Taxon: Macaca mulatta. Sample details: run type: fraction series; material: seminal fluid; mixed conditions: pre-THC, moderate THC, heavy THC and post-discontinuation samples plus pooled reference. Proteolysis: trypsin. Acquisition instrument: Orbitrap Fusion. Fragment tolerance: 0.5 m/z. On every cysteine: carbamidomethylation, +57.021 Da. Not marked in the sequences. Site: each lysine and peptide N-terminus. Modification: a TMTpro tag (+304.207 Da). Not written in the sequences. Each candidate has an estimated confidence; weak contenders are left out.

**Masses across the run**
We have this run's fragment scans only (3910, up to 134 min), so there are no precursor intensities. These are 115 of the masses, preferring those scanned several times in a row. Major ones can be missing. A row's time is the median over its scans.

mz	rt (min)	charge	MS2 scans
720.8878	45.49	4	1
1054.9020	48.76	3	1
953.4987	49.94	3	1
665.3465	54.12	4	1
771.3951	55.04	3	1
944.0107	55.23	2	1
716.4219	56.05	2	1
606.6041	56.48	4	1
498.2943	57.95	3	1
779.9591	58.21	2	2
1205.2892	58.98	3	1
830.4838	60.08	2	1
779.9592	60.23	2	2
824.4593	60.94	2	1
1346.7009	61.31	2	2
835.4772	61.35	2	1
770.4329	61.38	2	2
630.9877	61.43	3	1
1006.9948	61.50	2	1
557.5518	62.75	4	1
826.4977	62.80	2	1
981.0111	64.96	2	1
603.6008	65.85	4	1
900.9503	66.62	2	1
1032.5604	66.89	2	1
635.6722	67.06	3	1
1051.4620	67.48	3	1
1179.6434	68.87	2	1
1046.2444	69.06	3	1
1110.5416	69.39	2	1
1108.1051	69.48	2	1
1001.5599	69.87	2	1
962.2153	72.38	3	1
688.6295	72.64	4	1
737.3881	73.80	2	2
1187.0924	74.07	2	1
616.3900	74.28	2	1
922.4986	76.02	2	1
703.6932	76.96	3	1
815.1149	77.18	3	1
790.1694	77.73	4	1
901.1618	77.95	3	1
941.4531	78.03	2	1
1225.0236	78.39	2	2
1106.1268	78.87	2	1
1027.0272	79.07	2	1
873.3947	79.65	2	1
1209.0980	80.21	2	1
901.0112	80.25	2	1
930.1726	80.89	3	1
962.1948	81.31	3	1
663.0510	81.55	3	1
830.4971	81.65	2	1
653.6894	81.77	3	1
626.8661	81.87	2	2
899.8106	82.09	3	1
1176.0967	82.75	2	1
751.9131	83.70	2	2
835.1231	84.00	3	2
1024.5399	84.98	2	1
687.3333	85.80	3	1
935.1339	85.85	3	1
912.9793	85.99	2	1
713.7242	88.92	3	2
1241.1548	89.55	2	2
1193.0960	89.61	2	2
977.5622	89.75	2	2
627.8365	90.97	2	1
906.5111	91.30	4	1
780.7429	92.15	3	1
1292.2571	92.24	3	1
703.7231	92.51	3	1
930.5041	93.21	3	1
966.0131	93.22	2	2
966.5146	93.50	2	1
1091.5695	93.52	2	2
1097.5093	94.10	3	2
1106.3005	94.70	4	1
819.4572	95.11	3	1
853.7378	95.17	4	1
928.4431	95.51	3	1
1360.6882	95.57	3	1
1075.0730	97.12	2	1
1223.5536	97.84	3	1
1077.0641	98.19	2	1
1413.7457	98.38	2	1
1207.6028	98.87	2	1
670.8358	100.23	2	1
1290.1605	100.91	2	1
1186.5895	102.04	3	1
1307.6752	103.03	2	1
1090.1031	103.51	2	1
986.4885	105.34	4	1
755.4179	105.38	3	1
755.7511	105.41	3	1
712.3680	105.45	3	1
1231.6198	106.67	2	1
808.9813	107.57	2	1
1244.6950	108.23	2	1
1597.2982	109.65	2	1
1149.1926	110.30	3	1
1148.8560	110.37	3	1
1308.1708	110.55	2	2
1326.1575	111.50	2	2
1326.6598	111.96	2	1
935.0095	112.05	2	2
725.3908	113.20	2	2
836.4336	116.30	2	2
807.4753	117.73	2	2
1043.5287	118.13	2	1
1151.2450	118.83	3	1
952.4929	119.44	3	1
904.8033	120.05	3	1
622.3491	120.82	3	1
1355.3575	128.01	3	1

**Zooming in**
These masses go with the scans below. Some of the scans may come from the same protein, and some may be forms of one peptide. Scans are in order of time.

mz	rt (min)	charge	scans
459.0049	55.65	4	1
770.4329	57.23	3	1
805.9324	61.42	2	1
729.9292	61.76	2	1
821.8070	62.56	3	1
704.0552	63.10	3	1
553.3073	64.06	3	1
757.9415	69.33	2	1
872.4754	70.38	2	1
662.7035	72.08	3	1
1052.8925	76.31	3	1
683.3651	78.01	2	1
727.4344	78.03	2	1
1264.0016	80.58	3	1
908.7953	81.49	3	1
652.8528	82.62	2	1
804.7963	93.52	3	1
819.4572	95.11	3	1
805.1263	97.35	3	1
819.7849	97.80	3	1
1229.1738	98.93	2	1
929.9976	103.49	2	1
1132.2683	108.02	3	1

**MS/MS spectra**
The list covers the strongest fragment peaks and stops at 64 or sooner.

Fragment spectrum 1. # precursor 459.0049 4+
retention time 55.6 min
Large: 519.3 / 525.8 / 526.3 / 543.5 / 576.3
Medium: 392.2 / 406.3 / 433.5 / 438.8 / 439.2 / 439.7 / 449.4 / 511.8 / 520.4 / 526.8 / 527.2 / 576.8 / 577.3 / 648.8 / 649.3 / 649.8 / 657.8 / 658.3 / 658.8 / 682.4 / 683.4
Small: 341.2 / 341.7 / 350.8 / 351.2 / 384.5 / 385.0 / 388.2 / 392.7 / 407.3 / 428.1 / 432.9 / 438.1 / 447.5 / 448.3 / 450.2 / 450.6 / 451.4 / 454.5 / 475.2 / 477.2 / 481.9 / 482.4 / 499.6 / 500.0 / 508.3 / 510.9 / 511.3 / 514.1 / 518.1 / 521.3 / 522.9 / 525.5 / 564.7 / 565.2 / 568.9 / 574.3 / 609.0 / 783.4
Peak labels: 475.2 = y3; 574.3 = y4; 525.8 = y8^2; 576.3 = y9^2; 658.3 = y10^2; 406.3 = b1; 519.3 = b2; 682.4 = b3; 783.4 = b4; 407.3 = b1 isotope; 520.4 = b2 isotope; 683.4 = b3 isotope
Hits:
- TIYTPEHLVHYR: 0.99
Protein: Complement C3 (LOC714514, A0A5F7ZKP5)

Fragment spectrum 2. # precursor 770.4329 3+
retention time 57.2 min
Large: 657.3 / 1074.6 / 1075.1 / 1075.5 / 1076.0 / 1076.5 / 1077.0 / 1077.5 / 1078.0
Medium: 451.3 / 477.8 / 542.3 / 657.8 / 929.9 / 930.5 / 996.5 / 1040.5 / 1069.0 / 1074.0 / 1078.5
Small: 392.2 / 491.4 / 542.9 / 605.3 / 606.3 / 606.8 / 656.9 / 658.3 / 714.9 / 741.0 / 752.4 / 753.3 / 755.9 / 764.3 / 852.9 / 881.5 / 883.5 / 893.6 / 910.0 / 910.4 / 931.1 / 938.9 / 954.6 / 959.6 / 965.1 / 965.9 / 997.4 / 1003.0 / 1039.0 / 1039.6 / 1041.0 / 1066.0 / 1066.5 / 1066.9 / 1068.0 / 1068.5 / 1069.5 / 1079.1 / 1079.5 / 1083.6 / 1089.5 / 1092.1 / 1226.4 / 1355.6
Peak labels: 451.3 = y1; 883.5 = y2; 954.6 = y3; 477.8 = y3^2; 1083.6 = y4; 542.3 = y4^2; 657.3 = y6^2; 714.9 = y7^2; 852.9 = y9^2; 910.0 = y10^2; 959.6 = y11^2; 392.2 = b1; 491.4 = b2; 605.3 = b3; 752.4 = b4; 881.5 = b5; 996.5 = b6; 1226.4 = b8; 1355.6 = b9; 929.9 = b11^2; 606.3 = b3 isotope; 997.4 = b6 isotope
Hits:
- SVNFEDTEEAKK: 0.99
Protein: Alpha-1-antitrypsin (SERPINA1, F6U0C8)

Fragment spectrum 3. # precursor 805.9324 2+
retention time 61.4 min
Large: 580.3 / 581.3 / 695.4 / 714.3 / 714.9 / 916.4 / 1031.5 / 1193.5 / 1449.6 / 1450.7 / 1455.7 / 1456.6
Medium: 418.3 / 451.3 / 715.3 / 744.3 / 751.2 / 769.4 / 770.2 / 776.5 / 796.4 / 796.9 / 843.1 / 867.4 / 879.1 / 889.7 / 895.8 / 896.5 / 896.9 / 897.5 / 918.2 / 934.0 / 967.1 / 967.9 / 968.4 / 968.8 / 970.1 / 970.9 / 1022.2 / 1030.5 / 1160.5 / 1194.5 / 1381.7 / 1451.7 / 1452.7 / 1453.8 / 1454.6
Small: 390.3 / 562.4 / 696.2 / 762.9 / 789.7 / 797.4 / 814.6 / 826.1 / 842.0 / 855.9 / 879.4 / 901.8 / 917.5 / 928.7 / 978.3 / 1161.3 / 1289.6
Peak labels: 451.3 = y1; 580.3 = y2; 695.4 = y3; 867.4 = y5; 1030.5 = y6; 1193.5 = y7; 418.3 = b1; 744.3 = b3; 916.4 = b5; 1031.5 = b6; 1160.5 = b7; 562.4 = y2-H2O; 390.3 = a1; 796.9 = prec-H2O^2; 696.2 = y3 isotope; 917.5 = b5 isotope; 1161.3 = b7 isotope; 1194.5 = y7 isotope
Hits:
- LYYGDDEK: 0.99
Protein: Complement C8 alpha chain (C8A, F6U5Q9)

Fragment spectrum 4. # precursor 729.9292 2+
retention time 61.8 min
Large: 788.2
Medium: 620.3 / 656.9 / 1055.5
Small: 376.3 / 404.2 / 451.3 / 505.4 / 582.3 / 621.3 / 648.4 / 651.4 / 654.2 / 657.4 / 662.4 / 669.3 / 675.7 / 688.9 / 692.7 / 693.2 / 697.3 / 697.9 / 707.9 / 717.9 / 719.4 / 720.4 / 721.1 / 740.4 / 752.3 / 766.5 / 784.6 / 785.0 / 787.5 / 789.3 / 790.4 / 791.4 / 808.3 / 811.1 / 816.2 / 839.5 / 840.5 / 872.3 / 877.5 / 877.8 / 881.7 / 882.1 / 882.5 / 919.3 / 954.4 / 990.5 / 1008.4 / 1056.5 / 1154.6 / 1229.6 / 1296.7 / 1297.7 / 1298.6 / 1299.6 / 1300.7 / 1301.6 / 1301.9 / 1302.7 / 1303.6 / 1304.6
Peak labels: 451.3 = y1; 582.3 = y2; 669.3 = y3; 740.4 = y4; 839.5 = y5; 954.4 = y6; 1055.5 = y7; 404.2 = b1; 620.3 = b3; 719.4 = b4; 790.4 = b5; 877.5 = b6; 1008.4 = b7; 651.4 = y3-H2O; 990.5 = b7-H2O; 376.3 = a1; 721.1 = prec-H2O^2; 621.3 = b3 isotope; 720.4 = b4 isotope; 791.4 = b5 isotope; 840.5 = y5 isotope; 1056.5 = y7 isotope
Hits:
- VTDVASMK: 0.99
Protein: Phospholipase B-like (PLBD1, F6TC57)

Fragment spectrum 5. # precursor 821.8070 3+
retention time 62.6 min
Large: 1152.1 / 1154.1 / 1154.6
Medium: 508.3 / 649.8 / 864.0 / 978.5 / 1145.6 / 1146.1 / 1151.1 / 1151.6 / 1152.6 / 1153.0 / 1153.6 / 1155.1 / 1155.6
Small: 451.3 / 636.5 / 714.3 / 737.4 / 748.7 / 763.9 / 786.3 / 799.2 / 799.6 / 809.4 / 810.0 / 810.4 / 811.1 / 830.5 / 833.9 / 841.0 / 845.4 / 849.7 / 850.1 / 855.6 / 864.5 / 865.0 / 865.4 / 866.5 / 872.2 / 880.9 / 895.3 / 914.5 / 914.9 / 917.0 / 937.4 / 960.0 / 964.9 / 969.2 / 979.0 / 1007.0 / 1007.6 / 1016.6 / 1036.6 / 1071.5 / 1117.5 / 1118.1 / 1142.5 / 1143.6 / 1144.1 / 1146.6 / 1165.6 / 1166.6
Peak labels: 451.3 = y1; 508.3 = y2; 636.5 = y3; 737.4 = y4; 866.5 = y5; 649.8 = y6^2; 714.3 = y7^2; 763.9 = y8^2; 845.4 = y9^2; 960.0 = y11^2; 937.4 = b5; 1036.6 = b6; 1165.6 = b7; 799.6 = b8^2; 864.0 = b9^2; 914.5 = b10^2; 978.5 = b11^2; 1166.6 = b7 isotope
Hits:
- QINNYVEKETQGK: 0.99
Protein: Alpha-1-antitrypsin (SERPINA1, F6U0C8)

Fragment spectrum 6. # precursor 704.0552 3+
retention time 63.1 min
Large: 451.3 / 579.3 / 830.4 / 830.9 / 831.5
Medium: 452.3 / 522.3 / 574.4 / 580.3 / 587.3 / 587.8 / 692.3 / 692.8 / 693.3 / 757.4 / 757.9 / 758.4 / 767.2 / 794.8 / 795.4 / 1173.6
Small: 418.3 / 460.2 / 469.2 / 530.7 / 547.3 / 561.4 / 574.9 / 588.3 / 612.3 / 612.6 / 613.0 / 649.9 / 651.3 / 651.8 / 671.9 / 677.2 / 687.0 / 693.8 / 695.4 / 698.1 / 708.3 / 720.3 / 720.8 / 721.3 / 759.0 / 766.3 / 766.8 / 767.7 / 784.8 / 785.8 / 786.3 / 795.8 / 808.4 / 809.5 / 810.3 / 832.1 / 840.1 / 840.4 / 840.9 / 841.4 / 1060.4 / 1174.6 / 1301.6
Peak labels: 451.3 = y1; 522.3 = y2; 579.3 = y3; 708.3 = y4; 809.5 = y5; 469.2 = y6^2; 418.3 = b1; 1060.4 = b7; 530.7 = b7^2; 1173.6 = b8; 587.8 = b8^2; 1301.6 = b9; 651.3 = b9^2; 766.8 = b11^2; 795.4 = b12^2; 830.4 = b13^2; 561.4 = y3-H2O; 757.4 = b11-H2O^2; 698.1 = prec-H2O^3; 452.3 = y1 isotope; 580.3 = y3 isotope; 810.3 = y5 isotope; 1174.6 = b8 isotope
Hits:
- LGPACEQIQTEGAK: 0.99
Protein: Complement C8 alpha chain (C8A, F6U5Q9)

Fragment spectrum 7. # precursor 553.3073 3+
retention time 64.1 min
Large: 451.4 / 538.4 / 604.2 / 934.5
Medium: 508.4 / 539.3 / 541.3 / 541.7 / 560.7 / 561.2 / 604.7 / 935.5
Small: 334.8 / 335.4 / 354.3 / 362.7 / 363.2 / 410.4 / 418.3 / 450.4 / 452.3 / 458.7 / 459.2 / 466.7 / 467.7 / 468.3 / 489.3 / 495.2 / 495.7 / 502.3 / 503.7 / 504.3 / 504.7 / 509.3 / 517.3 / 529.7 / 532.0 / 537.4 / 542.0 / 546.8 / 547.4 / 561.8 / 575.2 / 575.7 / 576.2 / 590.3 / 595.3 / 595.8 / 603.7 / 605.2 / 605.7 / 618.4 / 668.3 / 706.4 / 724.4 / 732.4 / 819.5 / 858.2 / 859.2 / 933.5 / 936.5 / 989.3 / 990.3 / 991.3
Peak labels: 451.4 = y1; 538.4 = y2; 724.4 = y3; 362.7 = y3^2; 418.3 = b1; 489.3 = b2; 618.4 = b3; 732.4 = b4; 819.5 = b5; 934.5 = b6; 467.7 = b6^2; 560.7 = b7^2; 604.2 = b8^2; 458.7 = b6-H2O^2; 595.3 = b8-H2O^2; 547.4 = prec-H2O^3; 452.3 = y1 isotope; 539.3 = y2 isotope; 935.5 = b6 isotope
Hits:
- LAENSDWSK: 0.99
Protein: Adhesion G-protein coupled receptor G2 (EGK_20311, A0A8J8Y8Z3)

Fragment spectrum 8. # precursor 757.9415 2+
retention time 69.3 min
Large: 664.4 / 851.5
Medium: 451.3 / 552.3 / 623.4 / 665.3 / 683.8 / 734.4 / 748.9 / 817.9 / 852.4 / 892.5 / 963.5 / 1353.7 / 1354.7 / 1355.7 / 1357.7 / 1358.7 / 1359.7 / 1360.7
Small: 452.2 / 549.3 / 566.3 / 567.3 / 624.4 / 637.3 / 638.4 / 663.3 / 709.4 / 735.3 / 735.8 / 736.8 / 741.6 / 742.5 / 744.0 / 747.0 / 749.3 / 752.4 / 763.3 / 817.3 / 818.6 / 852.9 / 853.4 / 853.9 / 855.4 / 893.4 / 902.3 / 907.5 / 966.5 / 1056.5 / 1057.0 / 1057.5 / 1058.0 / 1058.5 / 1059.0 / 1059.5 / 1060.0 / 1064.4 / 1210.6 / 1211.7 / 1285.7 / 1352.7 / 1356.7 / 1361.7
Peak labels: 451.3 = y1; 552.3 = y2; 623.4 = y3; 752.4 = y4; 851.5 = y5; 966.5 = y6; 549.3 = b2; 664.4 = b3; 763.3 = b4; 892.5 = b5; 963.5 = b6; 1064.4 = b7; 734.4 = y4-H2O; 748.9 = prec-H2O^2; 452.2 = y1 isotope; 624.4 = y3 isotope; 665.3 = b3 isotope; 852.4 = y5 isotope; 893.4 = b5 isotope
Hits:
- PFDVEATK: 0.99
Protein: Alpha-1-antitrypsin (SERPINA1, F6U0C8)

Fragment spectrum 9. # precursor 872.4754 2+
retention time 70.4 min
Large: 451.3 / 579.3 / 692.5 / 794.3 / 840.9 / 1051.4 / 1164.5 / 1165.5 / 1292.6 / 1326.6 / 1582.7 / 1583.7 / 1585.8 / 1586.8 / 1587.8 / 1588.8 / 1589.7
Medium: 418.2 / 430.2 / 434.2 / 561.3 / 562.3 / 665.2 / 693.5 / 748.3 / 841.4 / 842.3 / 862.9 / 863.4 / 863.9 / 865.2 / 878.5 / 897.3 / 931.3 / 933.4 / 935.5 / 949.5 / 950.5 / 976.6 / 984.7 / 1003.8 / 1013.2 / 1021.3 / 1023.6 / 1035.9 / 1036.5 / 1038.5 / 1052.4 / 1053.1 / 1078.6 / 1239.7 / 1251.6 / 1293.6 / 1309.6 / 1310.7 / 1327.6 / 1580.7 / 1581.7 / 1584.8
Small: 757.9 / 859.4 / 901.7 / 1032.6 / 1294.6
Peak labels: 451.3 = y1; 579.3 = y2; 692.5 = y3; 878.5 = y4; 949.5 = y5; 1078.6 = y6; 1309.6 = y8; 434.2 = b1; 665.2 = b3; 794.3 = b4; 865.2 = b5; 1051.4 = b6; 1164.5 = b7; 1292.6 = b8; 561.3 = y2-H2O; 862.9 = prec-H2O^2; 863.9 = prec-NH3^2; 693.5 = y3 isotope; 950.5 = y5 isotope; 1052.4 = b6 isotope; 1165.5 = b7 isotope; 1293.6 = b8 isotope; 1310.7 = y8 isotope
Hits:
- EACEAWLQK isolated at M+1: 0.90
Protein: Complement C1r subcomponent-like protein (C1RL, H9EXP2)

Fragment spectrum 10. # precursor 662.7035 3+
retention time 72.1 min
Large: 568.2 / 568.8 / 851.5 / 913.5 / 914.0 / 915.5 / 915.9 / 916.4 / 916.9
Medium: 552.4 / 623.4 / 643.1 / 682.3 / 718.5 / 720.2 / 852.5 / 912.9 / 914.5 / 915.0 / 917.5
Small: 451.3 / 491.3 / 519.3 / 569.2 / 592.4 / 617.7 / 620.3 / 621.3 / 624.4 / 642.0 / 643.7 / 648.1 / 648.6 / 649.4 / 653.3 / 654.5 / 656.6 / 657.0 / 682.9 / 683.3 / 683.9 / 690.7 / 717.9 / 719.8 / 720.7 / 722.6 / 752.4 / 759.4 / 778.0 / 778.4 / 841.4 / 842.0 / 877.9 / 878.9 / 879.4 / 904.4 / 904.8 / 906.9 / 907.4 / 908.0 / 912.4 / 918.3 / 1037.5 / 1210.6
Relative to scan 8, the neutral mass is about 471.22 Da heavier. The peaks in common include that scan's y1, y2, y3, y4 and y5.
Peak labels: 451.3 = y1; 552.4 = y2; 623.4 = y3; 752.4 = y4; 851.5 = y5; 1210.6 = y8; 491.3 = b1; 620.3 = b2; 568.2 = b6^2; 682.3 = b8^2; 717.9 = b9^2; 592.4 = a2; 759.4 = b3-NH3 or b10-H2O^2; 657.0 = prec-H2O^3; 621.3 = b2 isotope; 624.4 = y3 isotope; 852.5 = y5 isotope
Hits:
- WERPFDVEATK: 0.99
Protein: Alpha-1-antitrypsin (SERPINA1, F6U0C8)

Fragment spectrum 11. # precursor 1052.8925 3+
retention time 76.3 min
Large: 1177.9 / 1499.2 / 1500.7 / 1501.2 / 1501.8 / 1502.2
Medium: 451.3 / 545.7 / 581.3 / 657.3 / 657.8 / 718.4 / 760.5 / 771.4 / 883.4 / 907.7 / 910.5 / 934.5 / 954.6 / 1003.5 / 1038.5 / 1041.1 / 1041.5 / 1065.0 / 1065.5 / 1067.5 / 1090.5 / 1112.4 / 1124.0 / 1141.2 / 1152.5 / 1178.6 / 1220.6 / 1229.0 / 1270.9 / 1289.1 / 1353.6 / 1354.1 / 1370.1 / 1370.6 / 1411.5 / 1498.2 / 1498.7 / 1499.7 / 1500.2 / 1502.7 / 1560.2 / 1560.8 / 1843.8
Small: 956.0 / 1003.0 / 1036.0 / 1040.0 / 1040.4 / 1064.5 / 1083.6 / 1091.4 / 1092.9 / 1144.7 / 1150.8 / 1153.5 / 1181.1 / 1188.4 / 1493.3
Against scan 2, the neutral mass is about 847.38 Da heavier. Shared peaks include that scan's y1, y2, y3, y4, y6^2 and y10^2. Moved by the same mass: that scan's b6 to 1843.8 (b13 here).
Peak labels: 451.3 = y1; 883.4 = y2; 954.6 = y3; 1083.6 = y4; 657.3 = y6^2; 910.5 = y10^2; 1003.5 = y12^2; 1112.4 = y14^2; 1220.6 = y16^2; 1289.1 = y17^2; 1370.1 = y18^2; 581.3 = b2; 718.4 = b3; 934.5 = b5; 1152.5 = b7; 1843.8 = b13; 1354.1 = b18^2; 1153.5 = b7 isotope
Hits:
- LYHSEAFSVNFEDTEEAKK: 0.99
Protein: Alpha-1-antitrypsin (SERPINA1, F6U0C8)

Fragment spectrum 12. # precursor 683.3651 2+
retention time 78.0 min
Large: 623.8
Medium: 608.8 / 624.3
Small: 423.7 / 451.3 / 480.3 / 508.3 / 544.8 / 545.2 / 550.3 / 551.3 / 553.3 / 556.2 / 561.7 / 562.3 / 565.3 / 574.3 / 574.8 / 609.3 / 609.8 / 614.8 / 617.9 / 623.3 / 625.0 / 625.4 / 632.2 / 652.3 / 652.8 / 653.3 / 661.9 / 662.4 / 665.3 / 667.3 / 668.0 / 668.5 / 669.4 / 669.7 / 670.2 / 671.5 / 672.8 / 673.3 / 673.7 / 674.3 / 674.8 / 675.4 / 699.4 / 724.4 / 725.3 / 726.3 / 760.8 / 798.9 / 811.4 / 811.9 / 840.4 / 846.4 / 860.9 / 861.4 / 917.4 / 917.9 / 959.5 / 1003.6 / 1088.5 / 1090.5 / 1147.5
Peak labels: 667.3 = y5; 917.4 = y7; 562.3 = b3; 699.4 = b4; 846.4 = b5; 959.5 = b6; 1088.5 = b7; 544.8 = b7^2; 608.8 = b8^2; 674.3 = prec-H2O^2
Hits:
- GSLHFIEQM: 0.98
Protein: Adhesion G-protein coupled receptor G2 (EGK_20311, A0A8J8Y8Z3)

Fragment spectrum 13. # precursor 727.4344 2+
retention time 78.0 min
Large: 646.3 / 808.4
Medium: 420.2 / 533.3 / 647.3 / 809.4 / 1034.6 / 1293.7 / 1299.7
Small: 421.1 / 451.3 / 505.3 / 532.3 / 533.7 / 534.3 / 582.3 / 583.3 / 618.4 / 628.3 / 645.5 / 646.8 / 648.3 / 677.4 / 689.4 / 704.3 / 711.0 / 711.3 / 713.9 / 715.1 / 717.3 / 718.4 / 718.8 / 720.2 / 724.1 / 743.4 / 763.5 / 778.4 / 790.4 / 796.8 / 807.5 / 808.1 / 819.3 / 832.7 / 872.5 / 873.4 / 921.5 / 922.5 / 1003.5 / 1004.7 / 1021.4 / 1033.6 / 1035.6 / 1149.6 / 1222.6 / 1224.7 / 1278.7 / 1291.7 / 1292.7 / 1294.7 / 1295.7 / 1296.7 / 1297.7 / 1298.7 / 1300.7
Peak labels: 451.3 = y1; 582.3 = y2; 711.3 = y3; 808.4 = y4; 921.5 = y5; 1034.6 = y6; 420.2 = b1; 533.3 = b2; 646.3 = b3; 743.4 = b4; 872.5 = b5; 1003.5 = b6; 618.4 = a3; 718.4 = prec-H2O^2; 421.1 = b1 isotope; 583.3 = y2 isotope; 809.4 = y4 isotope; 873.4 = b5 isotope; 922.5 = y5 isotope; 1004.7 = b6 isotope; 1035.6 = y6 isotope
Hits:
- DLLPEMK: 0.99
Protein: Ribonuclease T2 (RNASET2, F7ASF6)

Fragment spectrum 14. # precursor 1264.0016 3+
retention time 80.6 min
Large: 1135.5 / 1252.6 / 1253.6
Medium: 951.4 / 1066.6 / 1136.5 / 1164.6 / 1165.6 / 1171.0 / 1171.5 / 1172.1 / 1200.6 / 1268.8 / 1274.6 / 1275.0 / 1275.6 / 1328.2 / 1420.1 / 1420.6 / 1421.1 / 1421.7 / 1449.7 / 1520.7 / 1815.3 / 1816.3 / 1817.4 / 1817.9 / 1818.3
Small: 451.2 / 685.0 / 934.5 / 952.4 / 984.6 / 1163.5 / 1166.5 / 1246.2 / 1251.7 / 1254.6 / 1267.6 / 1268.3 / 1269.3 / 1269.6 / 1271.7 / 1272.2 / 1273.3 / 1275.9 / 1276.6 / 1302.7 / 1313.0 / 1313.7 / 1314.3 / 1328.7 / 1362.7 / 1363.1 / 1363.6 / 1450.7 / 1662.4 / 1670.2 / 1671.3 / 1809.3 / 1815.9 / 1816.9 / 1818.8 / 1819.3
Peak labels: 451.2 = y1; 951.4 = y6; 1066.6 = y7; 1165.6 = y8; 1302.7 = y9; 1449.7 = y10; 1328.2 = y18^2; 1135.5 = b6; 1363.6 = b8; 984.6 = b11^2; 1171.5 = b14^2; 1313.0 = b16^2; 1363.1 = b17^2; 1420.1 = b18^2; 1670.2 = b23^2; 934.5 = y6-NH3; 952.4 = y6 isotope; 1136.5 = b6 isotope; 1166.5 = y8 isotope; 1450.7 = y10 isotope
Hits:
- WERPFDVEATKEEDFHVDQATTVK: 0.90
Protein: Alpha-1-antitrypsin (SERPINA1, F6U0C8)

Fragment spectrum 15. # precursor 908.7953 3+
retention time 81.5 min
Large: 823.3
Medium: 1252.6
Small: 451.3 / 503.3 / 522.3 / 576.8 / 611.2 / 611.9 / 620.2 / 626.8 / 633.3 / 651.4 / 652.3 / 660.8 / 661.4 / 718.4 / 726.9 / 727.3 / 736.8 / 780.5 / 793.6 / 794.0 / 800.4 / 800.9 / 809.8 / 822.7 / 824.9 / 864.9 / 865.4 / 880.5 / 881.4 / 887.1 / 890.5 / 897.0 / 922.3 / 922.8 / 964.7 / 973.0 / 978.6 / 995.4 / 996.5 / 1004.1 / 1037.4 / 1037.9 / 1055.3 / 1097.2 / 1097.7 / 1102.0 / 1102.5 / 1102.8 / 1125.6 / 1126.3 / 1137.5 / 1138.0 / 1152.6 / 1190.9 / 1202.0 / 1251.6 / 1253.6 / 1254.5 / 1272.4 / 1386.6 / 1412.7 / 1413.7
Relative to scan 11, this peptide measures about 432.29 Da lighter. The peaks in common include that scan's b3, b7 and y1. Shifted by that mass: that scan's y3 to 522.3 (y2 here), y4 to 651.4 (y3 here).
Peak labels: 451.3 = y1; 522.3 = y2; 651.4 = y3; 780.5 = y4; 881.4 = y5; 996.5 = y6; 1125.6 = y7; 1386.6 = y9; 718.4 = b3; 1152.6 = b7; 726.9 = b10^2; 800.4 = b11^2; 864.9 = b12^2; 973.0 = b14^2; 1037.4 = b15^2; 1102.0 = b16^2; 1137.5 = b17^2; 652.3 = y3 isotope
Hits:
- LYHSEAFSVNFEDTEEAK: 0.99
Protein: Alpha-1-antitrypsin (SERPINA1, F6U0C8)

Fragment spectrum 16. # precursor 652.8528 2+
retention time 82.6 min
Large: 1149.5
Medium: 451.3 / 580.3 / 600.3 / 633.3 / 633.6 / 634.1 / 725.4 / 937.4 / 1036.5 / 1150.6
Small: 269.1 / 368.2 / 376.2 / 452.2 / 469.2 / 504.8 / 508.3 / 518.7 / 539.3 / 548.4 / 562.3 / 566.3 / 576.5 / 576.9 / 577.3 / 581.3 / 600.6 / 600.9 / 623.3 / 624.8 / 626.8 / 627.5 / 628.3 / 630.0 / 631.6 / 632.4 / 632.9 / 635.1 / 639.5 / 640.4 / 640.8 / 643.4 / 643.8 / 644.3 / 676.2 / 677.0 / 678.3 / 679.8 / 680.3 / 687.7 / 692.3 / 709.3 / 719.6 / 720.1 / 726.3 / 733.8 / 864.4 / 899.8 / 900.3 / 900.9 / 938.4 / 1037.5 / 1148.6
Peak labels: 269.1 = y2; 368.2 = y3; 580.3 = y5; 376.2 = b1; 539.3 = b2; 725.4 = b3; 937.4 = b5; 1036.5 = b6; 1149.5 = b7; 562.3 = y5-H2O; 643.8 = prec-H2O^2; 581.3 = y5 isotope; 726.3 = b3 isotope; 938.4 = b5 isotope; 1037.5 = b6 isotope; 1150.6 = b7 isotope
Hits:
- AYWPDVIH: 0.99
Protein: Ribonuclease T2 (RNASET2, F7ASF6)

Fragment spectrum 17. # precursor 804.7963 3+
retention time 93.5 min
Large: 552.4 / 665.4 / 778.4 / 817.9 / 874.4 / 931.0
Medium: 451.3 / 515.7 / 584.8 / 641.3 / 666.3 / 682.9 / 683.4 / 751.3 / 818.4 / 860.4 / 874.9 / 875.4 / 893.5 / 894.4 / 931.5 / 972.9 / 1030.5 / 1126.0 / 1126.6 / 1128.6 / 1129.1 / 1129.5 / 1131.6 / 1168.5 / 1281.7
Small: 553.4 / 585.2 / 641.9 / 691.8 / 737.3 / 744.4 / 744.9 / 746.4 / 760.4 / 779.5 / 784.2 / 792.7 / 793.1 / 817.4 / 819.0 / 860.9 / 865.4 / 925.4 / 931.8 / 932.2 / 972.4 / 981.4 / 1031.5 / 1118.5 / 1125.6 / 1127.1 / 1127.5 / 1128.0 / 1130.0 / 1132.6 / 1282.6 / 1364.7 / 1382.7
Peak labels: 451.3 = y1; 552.4 = y2; 665.4 = y3; 778.4 = y4; 893.5 = y5; 1030.5 = y6; 515.7 = y6^2; 1131.6 = y7; 744.4 = y10^2; 683.4 = b3; 925.4 = b5; 1168.5 = b7; 584.8 = b7^2; 1281.7 = b8; 641.3 = b8^2; 1382.7 = b9; 691.8 = b9^2; 817.9 = b11^2; 874.4 = b12^2; 931.0 = b13^2; 981.4 = b14^2; 1364.7 = b9-H2O; 682.9 = b9-H2O^2; 751.3 = b10-H2O^2; 972.4 = b14-H2O^2; 760.4 = b10^2 or y4-H2O; 553.4 = y2 isotope; 779.5 = y4 isotope; 894.4 = y5 isotope; 1031.5 = y6 isotope; 1132.6 = y7 isotope; 1282.6 = b8 isotope
Hits:
- LQHLENELTHDIITK: 0.99
Protein: Alpha-1-antitrypsin (SERPINA1, F6U0C8)

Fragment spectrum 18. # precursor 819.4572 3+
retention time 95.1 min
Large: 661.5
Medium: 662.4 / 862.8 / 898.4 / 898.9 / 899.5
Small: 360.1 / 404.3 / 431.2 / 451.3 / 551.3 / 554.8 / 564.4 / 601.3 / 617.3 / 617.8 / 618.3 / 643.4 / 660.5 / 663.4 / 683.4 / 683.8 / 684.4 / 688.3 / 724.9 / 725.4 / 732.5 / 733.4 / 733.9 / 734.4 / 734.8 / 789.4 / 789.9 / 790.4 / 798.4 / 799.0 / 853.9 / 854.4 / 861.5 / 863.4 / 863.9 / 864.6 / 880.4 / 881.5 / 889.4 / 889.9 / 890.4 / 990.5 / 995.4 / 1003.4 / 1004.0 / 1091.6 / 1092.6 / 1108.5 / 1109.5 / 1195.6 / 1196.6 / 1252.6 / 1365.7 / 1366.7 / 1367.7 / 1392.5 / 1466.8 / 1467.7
Peak labels: 451.3 = y1; 564.4 = y2; 661.5 = y3; 732.5 = y4; 861.5 = y5; 990.5 = y6; 404.3 = b1; 551.3 = b2; 880.4 = b6; 995.4 = b7; 1108.5 = b8; 1195.6 = b9; 1252.6 = b10; 1365.7 = b11; 683.4 = b11^2; 1466.8 = b12; 733.9 = b12^2; 862.8 = b14^2; 898.9 = b15^2; 643.4 = y3-H2O; 617.8 = b10-H2O^2; 724.9 = b12-H2O^2; 853.9 = b14-H2O^2; 889.4 = b15-H2O^2; 789.4 = y12^2 or b13-H2O^2; 662.4 = y3 isotope; 733.4 = y4 isotope; 881.5 = b6 isotope; 1109.5 = b8 isotope; 1196.6 = b9 isotope; 1366.7 = b11 isotope; 1467.7 = b12 isotope
Hits:
- VFSNGADLSGITEEAPLK: 0.99
Protein: Alpha-1-antitrypsin (SERPINA1, F6U0C8)

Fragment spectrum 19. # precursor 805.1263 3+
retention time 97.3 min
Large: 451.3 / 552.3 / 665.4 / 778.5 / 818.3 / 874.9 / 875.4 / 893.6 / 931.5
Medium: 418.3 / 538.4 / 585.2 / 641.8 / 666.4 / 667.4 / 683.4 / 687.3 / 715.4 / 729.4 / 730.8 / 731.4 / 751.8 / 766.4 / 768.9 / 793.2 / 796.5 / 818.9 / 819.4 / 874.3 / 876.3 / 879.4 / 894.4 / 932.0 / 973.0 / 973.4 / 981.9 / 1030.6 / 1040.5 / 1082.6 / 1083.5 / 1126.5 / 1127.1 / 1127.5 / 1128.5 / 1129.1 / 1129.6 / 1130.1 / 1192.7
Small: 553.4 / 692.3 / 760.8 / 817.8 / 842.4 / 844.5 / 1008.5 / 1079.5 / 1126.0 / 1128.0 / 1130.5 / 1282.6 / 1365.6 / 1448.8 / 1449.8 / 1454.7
Against scan 17, this peptide measures about 0.99 Da heavier. The peaks in common include scan 17's b12^2, b14^2, y1, y2, y3, y4, y5 and y6.
Peak labels: 451.3 = y1; 552.3 = y2; 665.4 = y3; 778.5 = y4; 893.6 = y5; 1030.6 = y6; 687.3 = y9^2; 418.3 = b1; 683.4 = b3; 796.5 = b4; 1040.5 = b6; 585.2 = b7^2; 1282.6 = b8; 641.8 = b8^2; 692.3 = b9^2; 760.8 = b10^2; 818.3 = b11^2; 874.9 = b12^2; 931.5 = b13^2; 981.9 = b14^2; 751.8 = b10-H2O^2; 973.0 = b14-H2O^2; 553.4 = y2 isotope; 666.4 = y3 isotope; 894.4 = y5 isotope
Hits:
- LQHLEN[Deamidated]ELTHDIITK: 0.95
Protein: Alpha-1-antitrypsin (SERPINA1, F6U0C8)

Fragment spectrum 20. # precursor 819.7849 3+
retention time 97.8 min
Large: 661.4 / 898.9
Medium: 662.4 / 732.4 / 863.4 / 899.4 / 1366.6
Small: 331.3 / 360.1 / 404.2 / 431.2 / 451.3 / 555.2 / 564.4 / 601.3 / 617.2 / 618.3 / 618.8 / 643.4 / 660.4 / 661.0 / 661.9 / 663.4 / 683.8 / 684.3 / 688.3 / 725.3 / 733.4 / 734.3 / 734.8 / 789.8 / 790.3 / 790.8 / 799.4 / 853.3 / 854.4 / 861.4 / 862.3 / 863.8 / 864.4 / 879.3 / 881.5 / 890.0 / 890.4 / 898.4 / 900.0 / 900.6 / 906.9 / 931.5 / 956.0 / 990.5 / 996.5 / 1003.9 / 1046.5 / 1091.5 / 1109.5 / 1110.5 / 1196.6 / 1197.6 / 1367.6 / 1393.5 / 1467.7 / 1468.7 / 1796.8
Compared with scan 18, this peptide measures about 0.98 Da heavier. The peaks in common include scan 18's b12^2, b15^2, y1, y2, y3, y4, y5 and y6.
Peak labels: 451.3 = y1; 564.4 = y2; 661.4 = y3; 732.4 = y4; 861.4 = y5; 431.2 = y5^2; 990.5 = y6; 404.2 = b1; 881.5 = b6; 996.5 = b7; 1109.5 = b8; 1196.6 = b9; 1366.6 = b11; 683.8 = b11^2; 1467.7 = b12; 734.3 = b12^2; 863.8 = b14^2; 1796.8 = b15; 898.9 = b15^2; 1003.9 = b17^2; 643.4 = y3-H2O; 618.3 = b10-H2O^2; 789.8 = b13-H2O^2; 854.4 = b14-H2O^2; 890.0 = b15-H2O^2; 733.4 = y4 isotope; 862.3 = y5 isotope; 1110.5 = b8 isotope; 1197.6 = b9 isotope; 1367.6 = b11 isotope; 1468.7 = b12 isotope
Hits:
- VFSN[Deamidated]GADLSGITEEAPLK: 0.90
Protein: Alpha-1-antitrypsin (SERPINA1, F6U0C8)

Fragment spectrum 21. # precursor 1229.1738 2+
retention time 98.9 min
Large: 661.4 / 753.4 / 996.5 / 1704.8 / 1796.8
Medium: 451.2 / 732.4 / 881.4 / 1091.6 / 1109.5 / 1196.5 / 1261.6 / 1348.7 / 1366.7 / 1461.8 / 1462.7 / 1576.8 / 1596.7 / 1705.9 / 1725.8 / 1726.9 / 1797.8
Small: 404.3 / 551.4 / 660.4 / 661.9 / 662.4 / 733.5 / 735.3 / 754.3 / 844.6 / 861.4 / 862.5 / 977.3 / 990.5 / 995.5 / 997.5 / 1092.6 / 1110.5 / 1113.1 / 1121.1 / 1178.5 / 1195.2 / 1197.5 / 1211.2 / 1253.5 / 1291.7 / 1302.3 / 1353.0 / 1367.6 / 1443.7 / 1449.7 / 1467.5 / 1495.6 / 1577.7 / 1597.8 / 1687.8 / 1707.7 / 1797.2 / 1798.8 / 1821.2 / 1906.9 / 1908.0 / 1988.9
The same neutral mass as scan 20, at another charge. The peaks in common include that scan's b9, b11, b15, y1, y3, y4, y5 and y6.
Peak labels: 451.2 = y1; 661.4 = y3; 732.4 = y4; 861.4 = y5; 990.5 = y6; 1091.6 = y7; 1261.6 = y9; 1348.7 = y10; 1461.8 = y11; 1576.8 = y12; 1704.8 = y14; 1906.9 = y16; 404.3 = b1; 551.4 = b2; 753.4 = b4; 881.4 = b6; 996.5 = b7; 1109.5 = b8; 1196.5 = b9; 1253.5 = b10; 1366.7 = b11; 1596.7 = b13; 1725.8 = b14; 1796.8 = b15; 1443.7 = y11-H2O; 1687.8 = y14-NH3; 735.3 = b4-H2O; 1178.5 = b9-H2O; 1449.7 = b12-H2O; 1707.7 = b14-H2O; 1988.9 = b17-H2O; 733.5 = y4 isotope; 754.3 = b4 isotope; 862.5 = y5 isotope; 997.5 = b7 isotope; 1110.5 = b8 isotope; 1197.5 = b9 isotope; 1367.6 = b11 isotope; 1462.7 = y11 isotope; 1577.7 = y12 isotope; 1597.8 = b13 isotope; 1705.9 = y14 isotope; 1726.9 = b14 isotope; 1908.0 = y16 isotope
Hits:
- VFSN[Deamidated]GADLSGITEEAPLK: 0.98
Protein: Alpha-1-antitrypsin (SERPINA1, F6U0C8)

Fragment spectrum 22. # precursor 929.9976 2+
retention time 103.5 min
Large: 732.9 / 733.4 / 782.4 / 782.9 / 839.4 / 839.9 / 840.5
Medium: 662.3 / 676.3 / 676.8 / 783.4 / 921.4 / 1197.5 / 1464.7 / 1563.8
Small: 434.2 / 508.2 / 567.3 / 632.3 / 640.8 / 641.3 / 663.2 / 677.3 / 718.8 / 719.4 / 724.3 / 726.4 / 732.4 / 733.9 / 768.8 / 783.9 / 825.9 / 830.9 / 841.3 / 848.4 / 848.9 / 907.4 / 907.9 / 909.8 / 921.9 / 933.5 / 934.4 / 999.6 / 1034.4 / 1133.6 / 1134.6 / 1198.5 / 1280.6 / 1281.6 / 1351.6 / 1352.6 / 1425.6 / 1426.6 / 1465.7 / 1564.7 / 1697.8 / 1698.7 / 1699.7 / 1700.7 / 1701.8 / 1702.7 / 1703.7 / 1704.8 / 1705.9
Peak labels: 508.2 = y4; 726.4 = y6; 1197.5 = y10; 1425.6 = y12; 434.2 = b1; 662.3 = b3; 933.5 = b5; 1034.4 = b6; 1133.6 = b7; 567.3 = b7^2; 1280.6 = b8; 640.8 = b8^2; 1351.6 = b9; 676.3 = b9^2; 1464.7 = b10; 732.9 = b10^2; 1563.8 = b11; 782.4 = b11^2; 839.9 = b12^2; 921.9 = prec-NH3^2; 663.2 = b3 isotope; 934.4 = b5 isotope; 1134.6 = b7 isotope; 1198.5 = y10 isotope; 1281.6 = b8 isotope; 1352.6 = b9 isotope; 1465.7 = b10 isotope; 1564.7 = b11 isotope
Hits:
- ELDRDTVFALVNY: 0.99
Protein: Alpha-1-antitrypsin (SERPINA1, F6U0C8)

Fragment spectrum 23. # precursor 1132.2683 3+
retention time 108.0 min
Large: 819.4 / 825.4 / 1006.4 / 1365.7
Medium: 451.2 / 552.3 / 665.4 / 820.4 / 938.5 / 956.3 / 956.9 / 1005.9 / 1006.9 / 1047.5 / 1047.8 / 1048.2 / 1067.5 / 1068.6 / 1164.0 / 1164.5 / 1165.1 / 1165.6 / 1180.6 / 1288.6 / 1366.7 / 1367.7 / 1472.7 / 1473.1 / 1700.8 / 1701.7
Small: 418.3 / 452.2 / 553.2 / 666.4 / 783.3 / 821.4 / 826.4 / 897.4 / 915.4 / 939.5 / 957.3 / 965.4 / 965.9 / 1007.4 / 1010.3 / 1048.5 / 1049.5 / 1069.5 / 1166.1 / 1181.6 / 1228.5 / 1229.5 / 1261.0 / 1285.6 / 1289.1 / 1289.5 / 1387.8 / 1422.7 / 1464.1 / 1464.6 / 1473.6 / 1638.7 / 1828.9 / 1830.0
Peak labels: 451.2 = y1; 552.3 = y2; 665.4 = y3; 825.4 = y4; 938.5 = y5; 1067.5 = y6; 1180.6 = y7; 1365.7 = y9; 783.3 = y11^2; 897.4 = y13^2; 1288.6 = y20^2; 418.3 = b1; 819.4 = b4; 1701.7 = b12; 915.4 = b13^2; 965.9 = b14^2; 1164.5 = b18^2; 1285.6 = b20^2; 1422.7 = b22^2; 1472.7 = b23^2; 1049.5 = y6-H2O; 956.9 = b14-H2O^2; 1006.4 = b15-H2O^2; 452.2 = y1 isotope; 553.2 = y2 isotope; 666.4 = y3 isotope; 820.4 = b4 isotope; 826.4 = y4 isotope; 939.5 = y5 isotope; 1068.6 = y6 isotope; 1181.6 = y7 isotope; 1366.7 = y9 isotope
Hits:
- IQCLPPSQ[Deamidated]DEEVQTVGQIELCLTK: 0.30
- IQCLPPSQDEEVQTVGQ[Deamidated]IELCLTK: 0.25
- IQCLPPSQDEEVQ[Deamidated]TVGQIELCLTK: 0.20
- IQ[Deamidated]CLPPSQDEEVQTVGQIELCLTK: 0.10
The fragments leave the site open.
Protein: Ribonuclease T2 (RNASET2, F7ASF6)

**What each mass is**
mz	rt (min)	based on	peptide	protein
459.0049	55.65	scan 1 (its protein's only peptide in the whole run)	TIYTPEHLVHYR	Complement C3 (A0A5F7ZKP5) (rests on one peptide)
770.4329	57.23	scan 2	SVNFEDTEEAKK	SERPINA1
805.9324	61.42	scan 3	LYYGDDEK	C8A
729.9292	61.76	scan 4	VTDVASMK	PLBD1
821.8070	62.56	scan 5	QINNYVEKETQGK	SERPINA1
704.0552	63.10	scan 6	LGPACEQIQTEGAK	C8A
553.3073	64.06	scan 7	LAENSDWSK	Adhesion G-protein coupled receptor G2 (A0A8J8Y8Z3)
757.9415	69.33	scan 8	PFDVEATK	SERPINA1
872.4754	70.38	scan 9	EACEAWLQK isolated at M+1	C1RL
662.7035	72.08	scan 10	WERPFDVEATK	SERPINA1
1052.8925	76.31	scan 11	LYHSEAFSVNFEDTEEAKK	SERPINA1
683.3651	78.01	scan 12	GSLHFIEQM	Adhesion G-protein coupled receptor G2 (A0A8J8Y8Z3)
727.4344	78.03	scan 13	DLLPEMK	RNASET2
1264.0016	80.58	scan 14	WERPFDVEATKEEDFHVDQATTVK	SERPINA1
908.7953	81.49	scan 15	LYHSEAFSVNFEDTEEAK	SERPINA1
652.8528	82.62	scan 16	AYWPDVIH	RNASET2
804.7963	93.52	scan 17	LQHLENELTHDIITK	SERPINA1
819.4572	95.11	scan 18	VFSNGADLSGITEEAPLK	SERPINA1
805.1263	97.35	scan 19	LQHLEN[Deamidated]ELTHDIITK	SERPINA1
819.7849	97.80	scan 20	VFSN[Deamidated]GADLSGITEEAPLK	SERPINA1
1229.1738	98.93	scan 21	VFSN[Deamidated]GADLSGITEEAPLK	SERPINA1
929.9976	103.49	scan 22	ELDRDTVFALVNY	SERPINA1
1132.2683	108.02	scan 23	IQCLPPSQ[Deamidated]DEEVQTVGQIELCLTK (site uncertain)	RNASET2

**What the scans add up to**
- Scans 2, 5, 8, 10, 11, 14, 15, 17, 18, 19, 20, 21 and 22: 10 peptides of Alpha-1-antitrypsin (SERPINA1, F6U0C8). These scans cover residues 201-232, 239-251, 258-281, 324-338 and 375-392 of its 458 residues.
- Scans 3 and 6: 2 peptides of Complement C8 alpha chain (C8A, F6U5Q9). These scans cover residues 197-204 and 524-537 of its 584 residues.
- Scans 7 and 12: 2 peptides of Adhesion G-protein coupled receptor G2 (EGK_20311, A0A8J8Y8Z3). These scans cover residues 901-909 and 1009-1017 of its 1017 residues.
- Scans 13, 16 and 23: 3 peptides of Ribonuclease T2 (RNASET2, F7ASF6). These scans cover residues 88-102 and 182-205 of its 256 residues.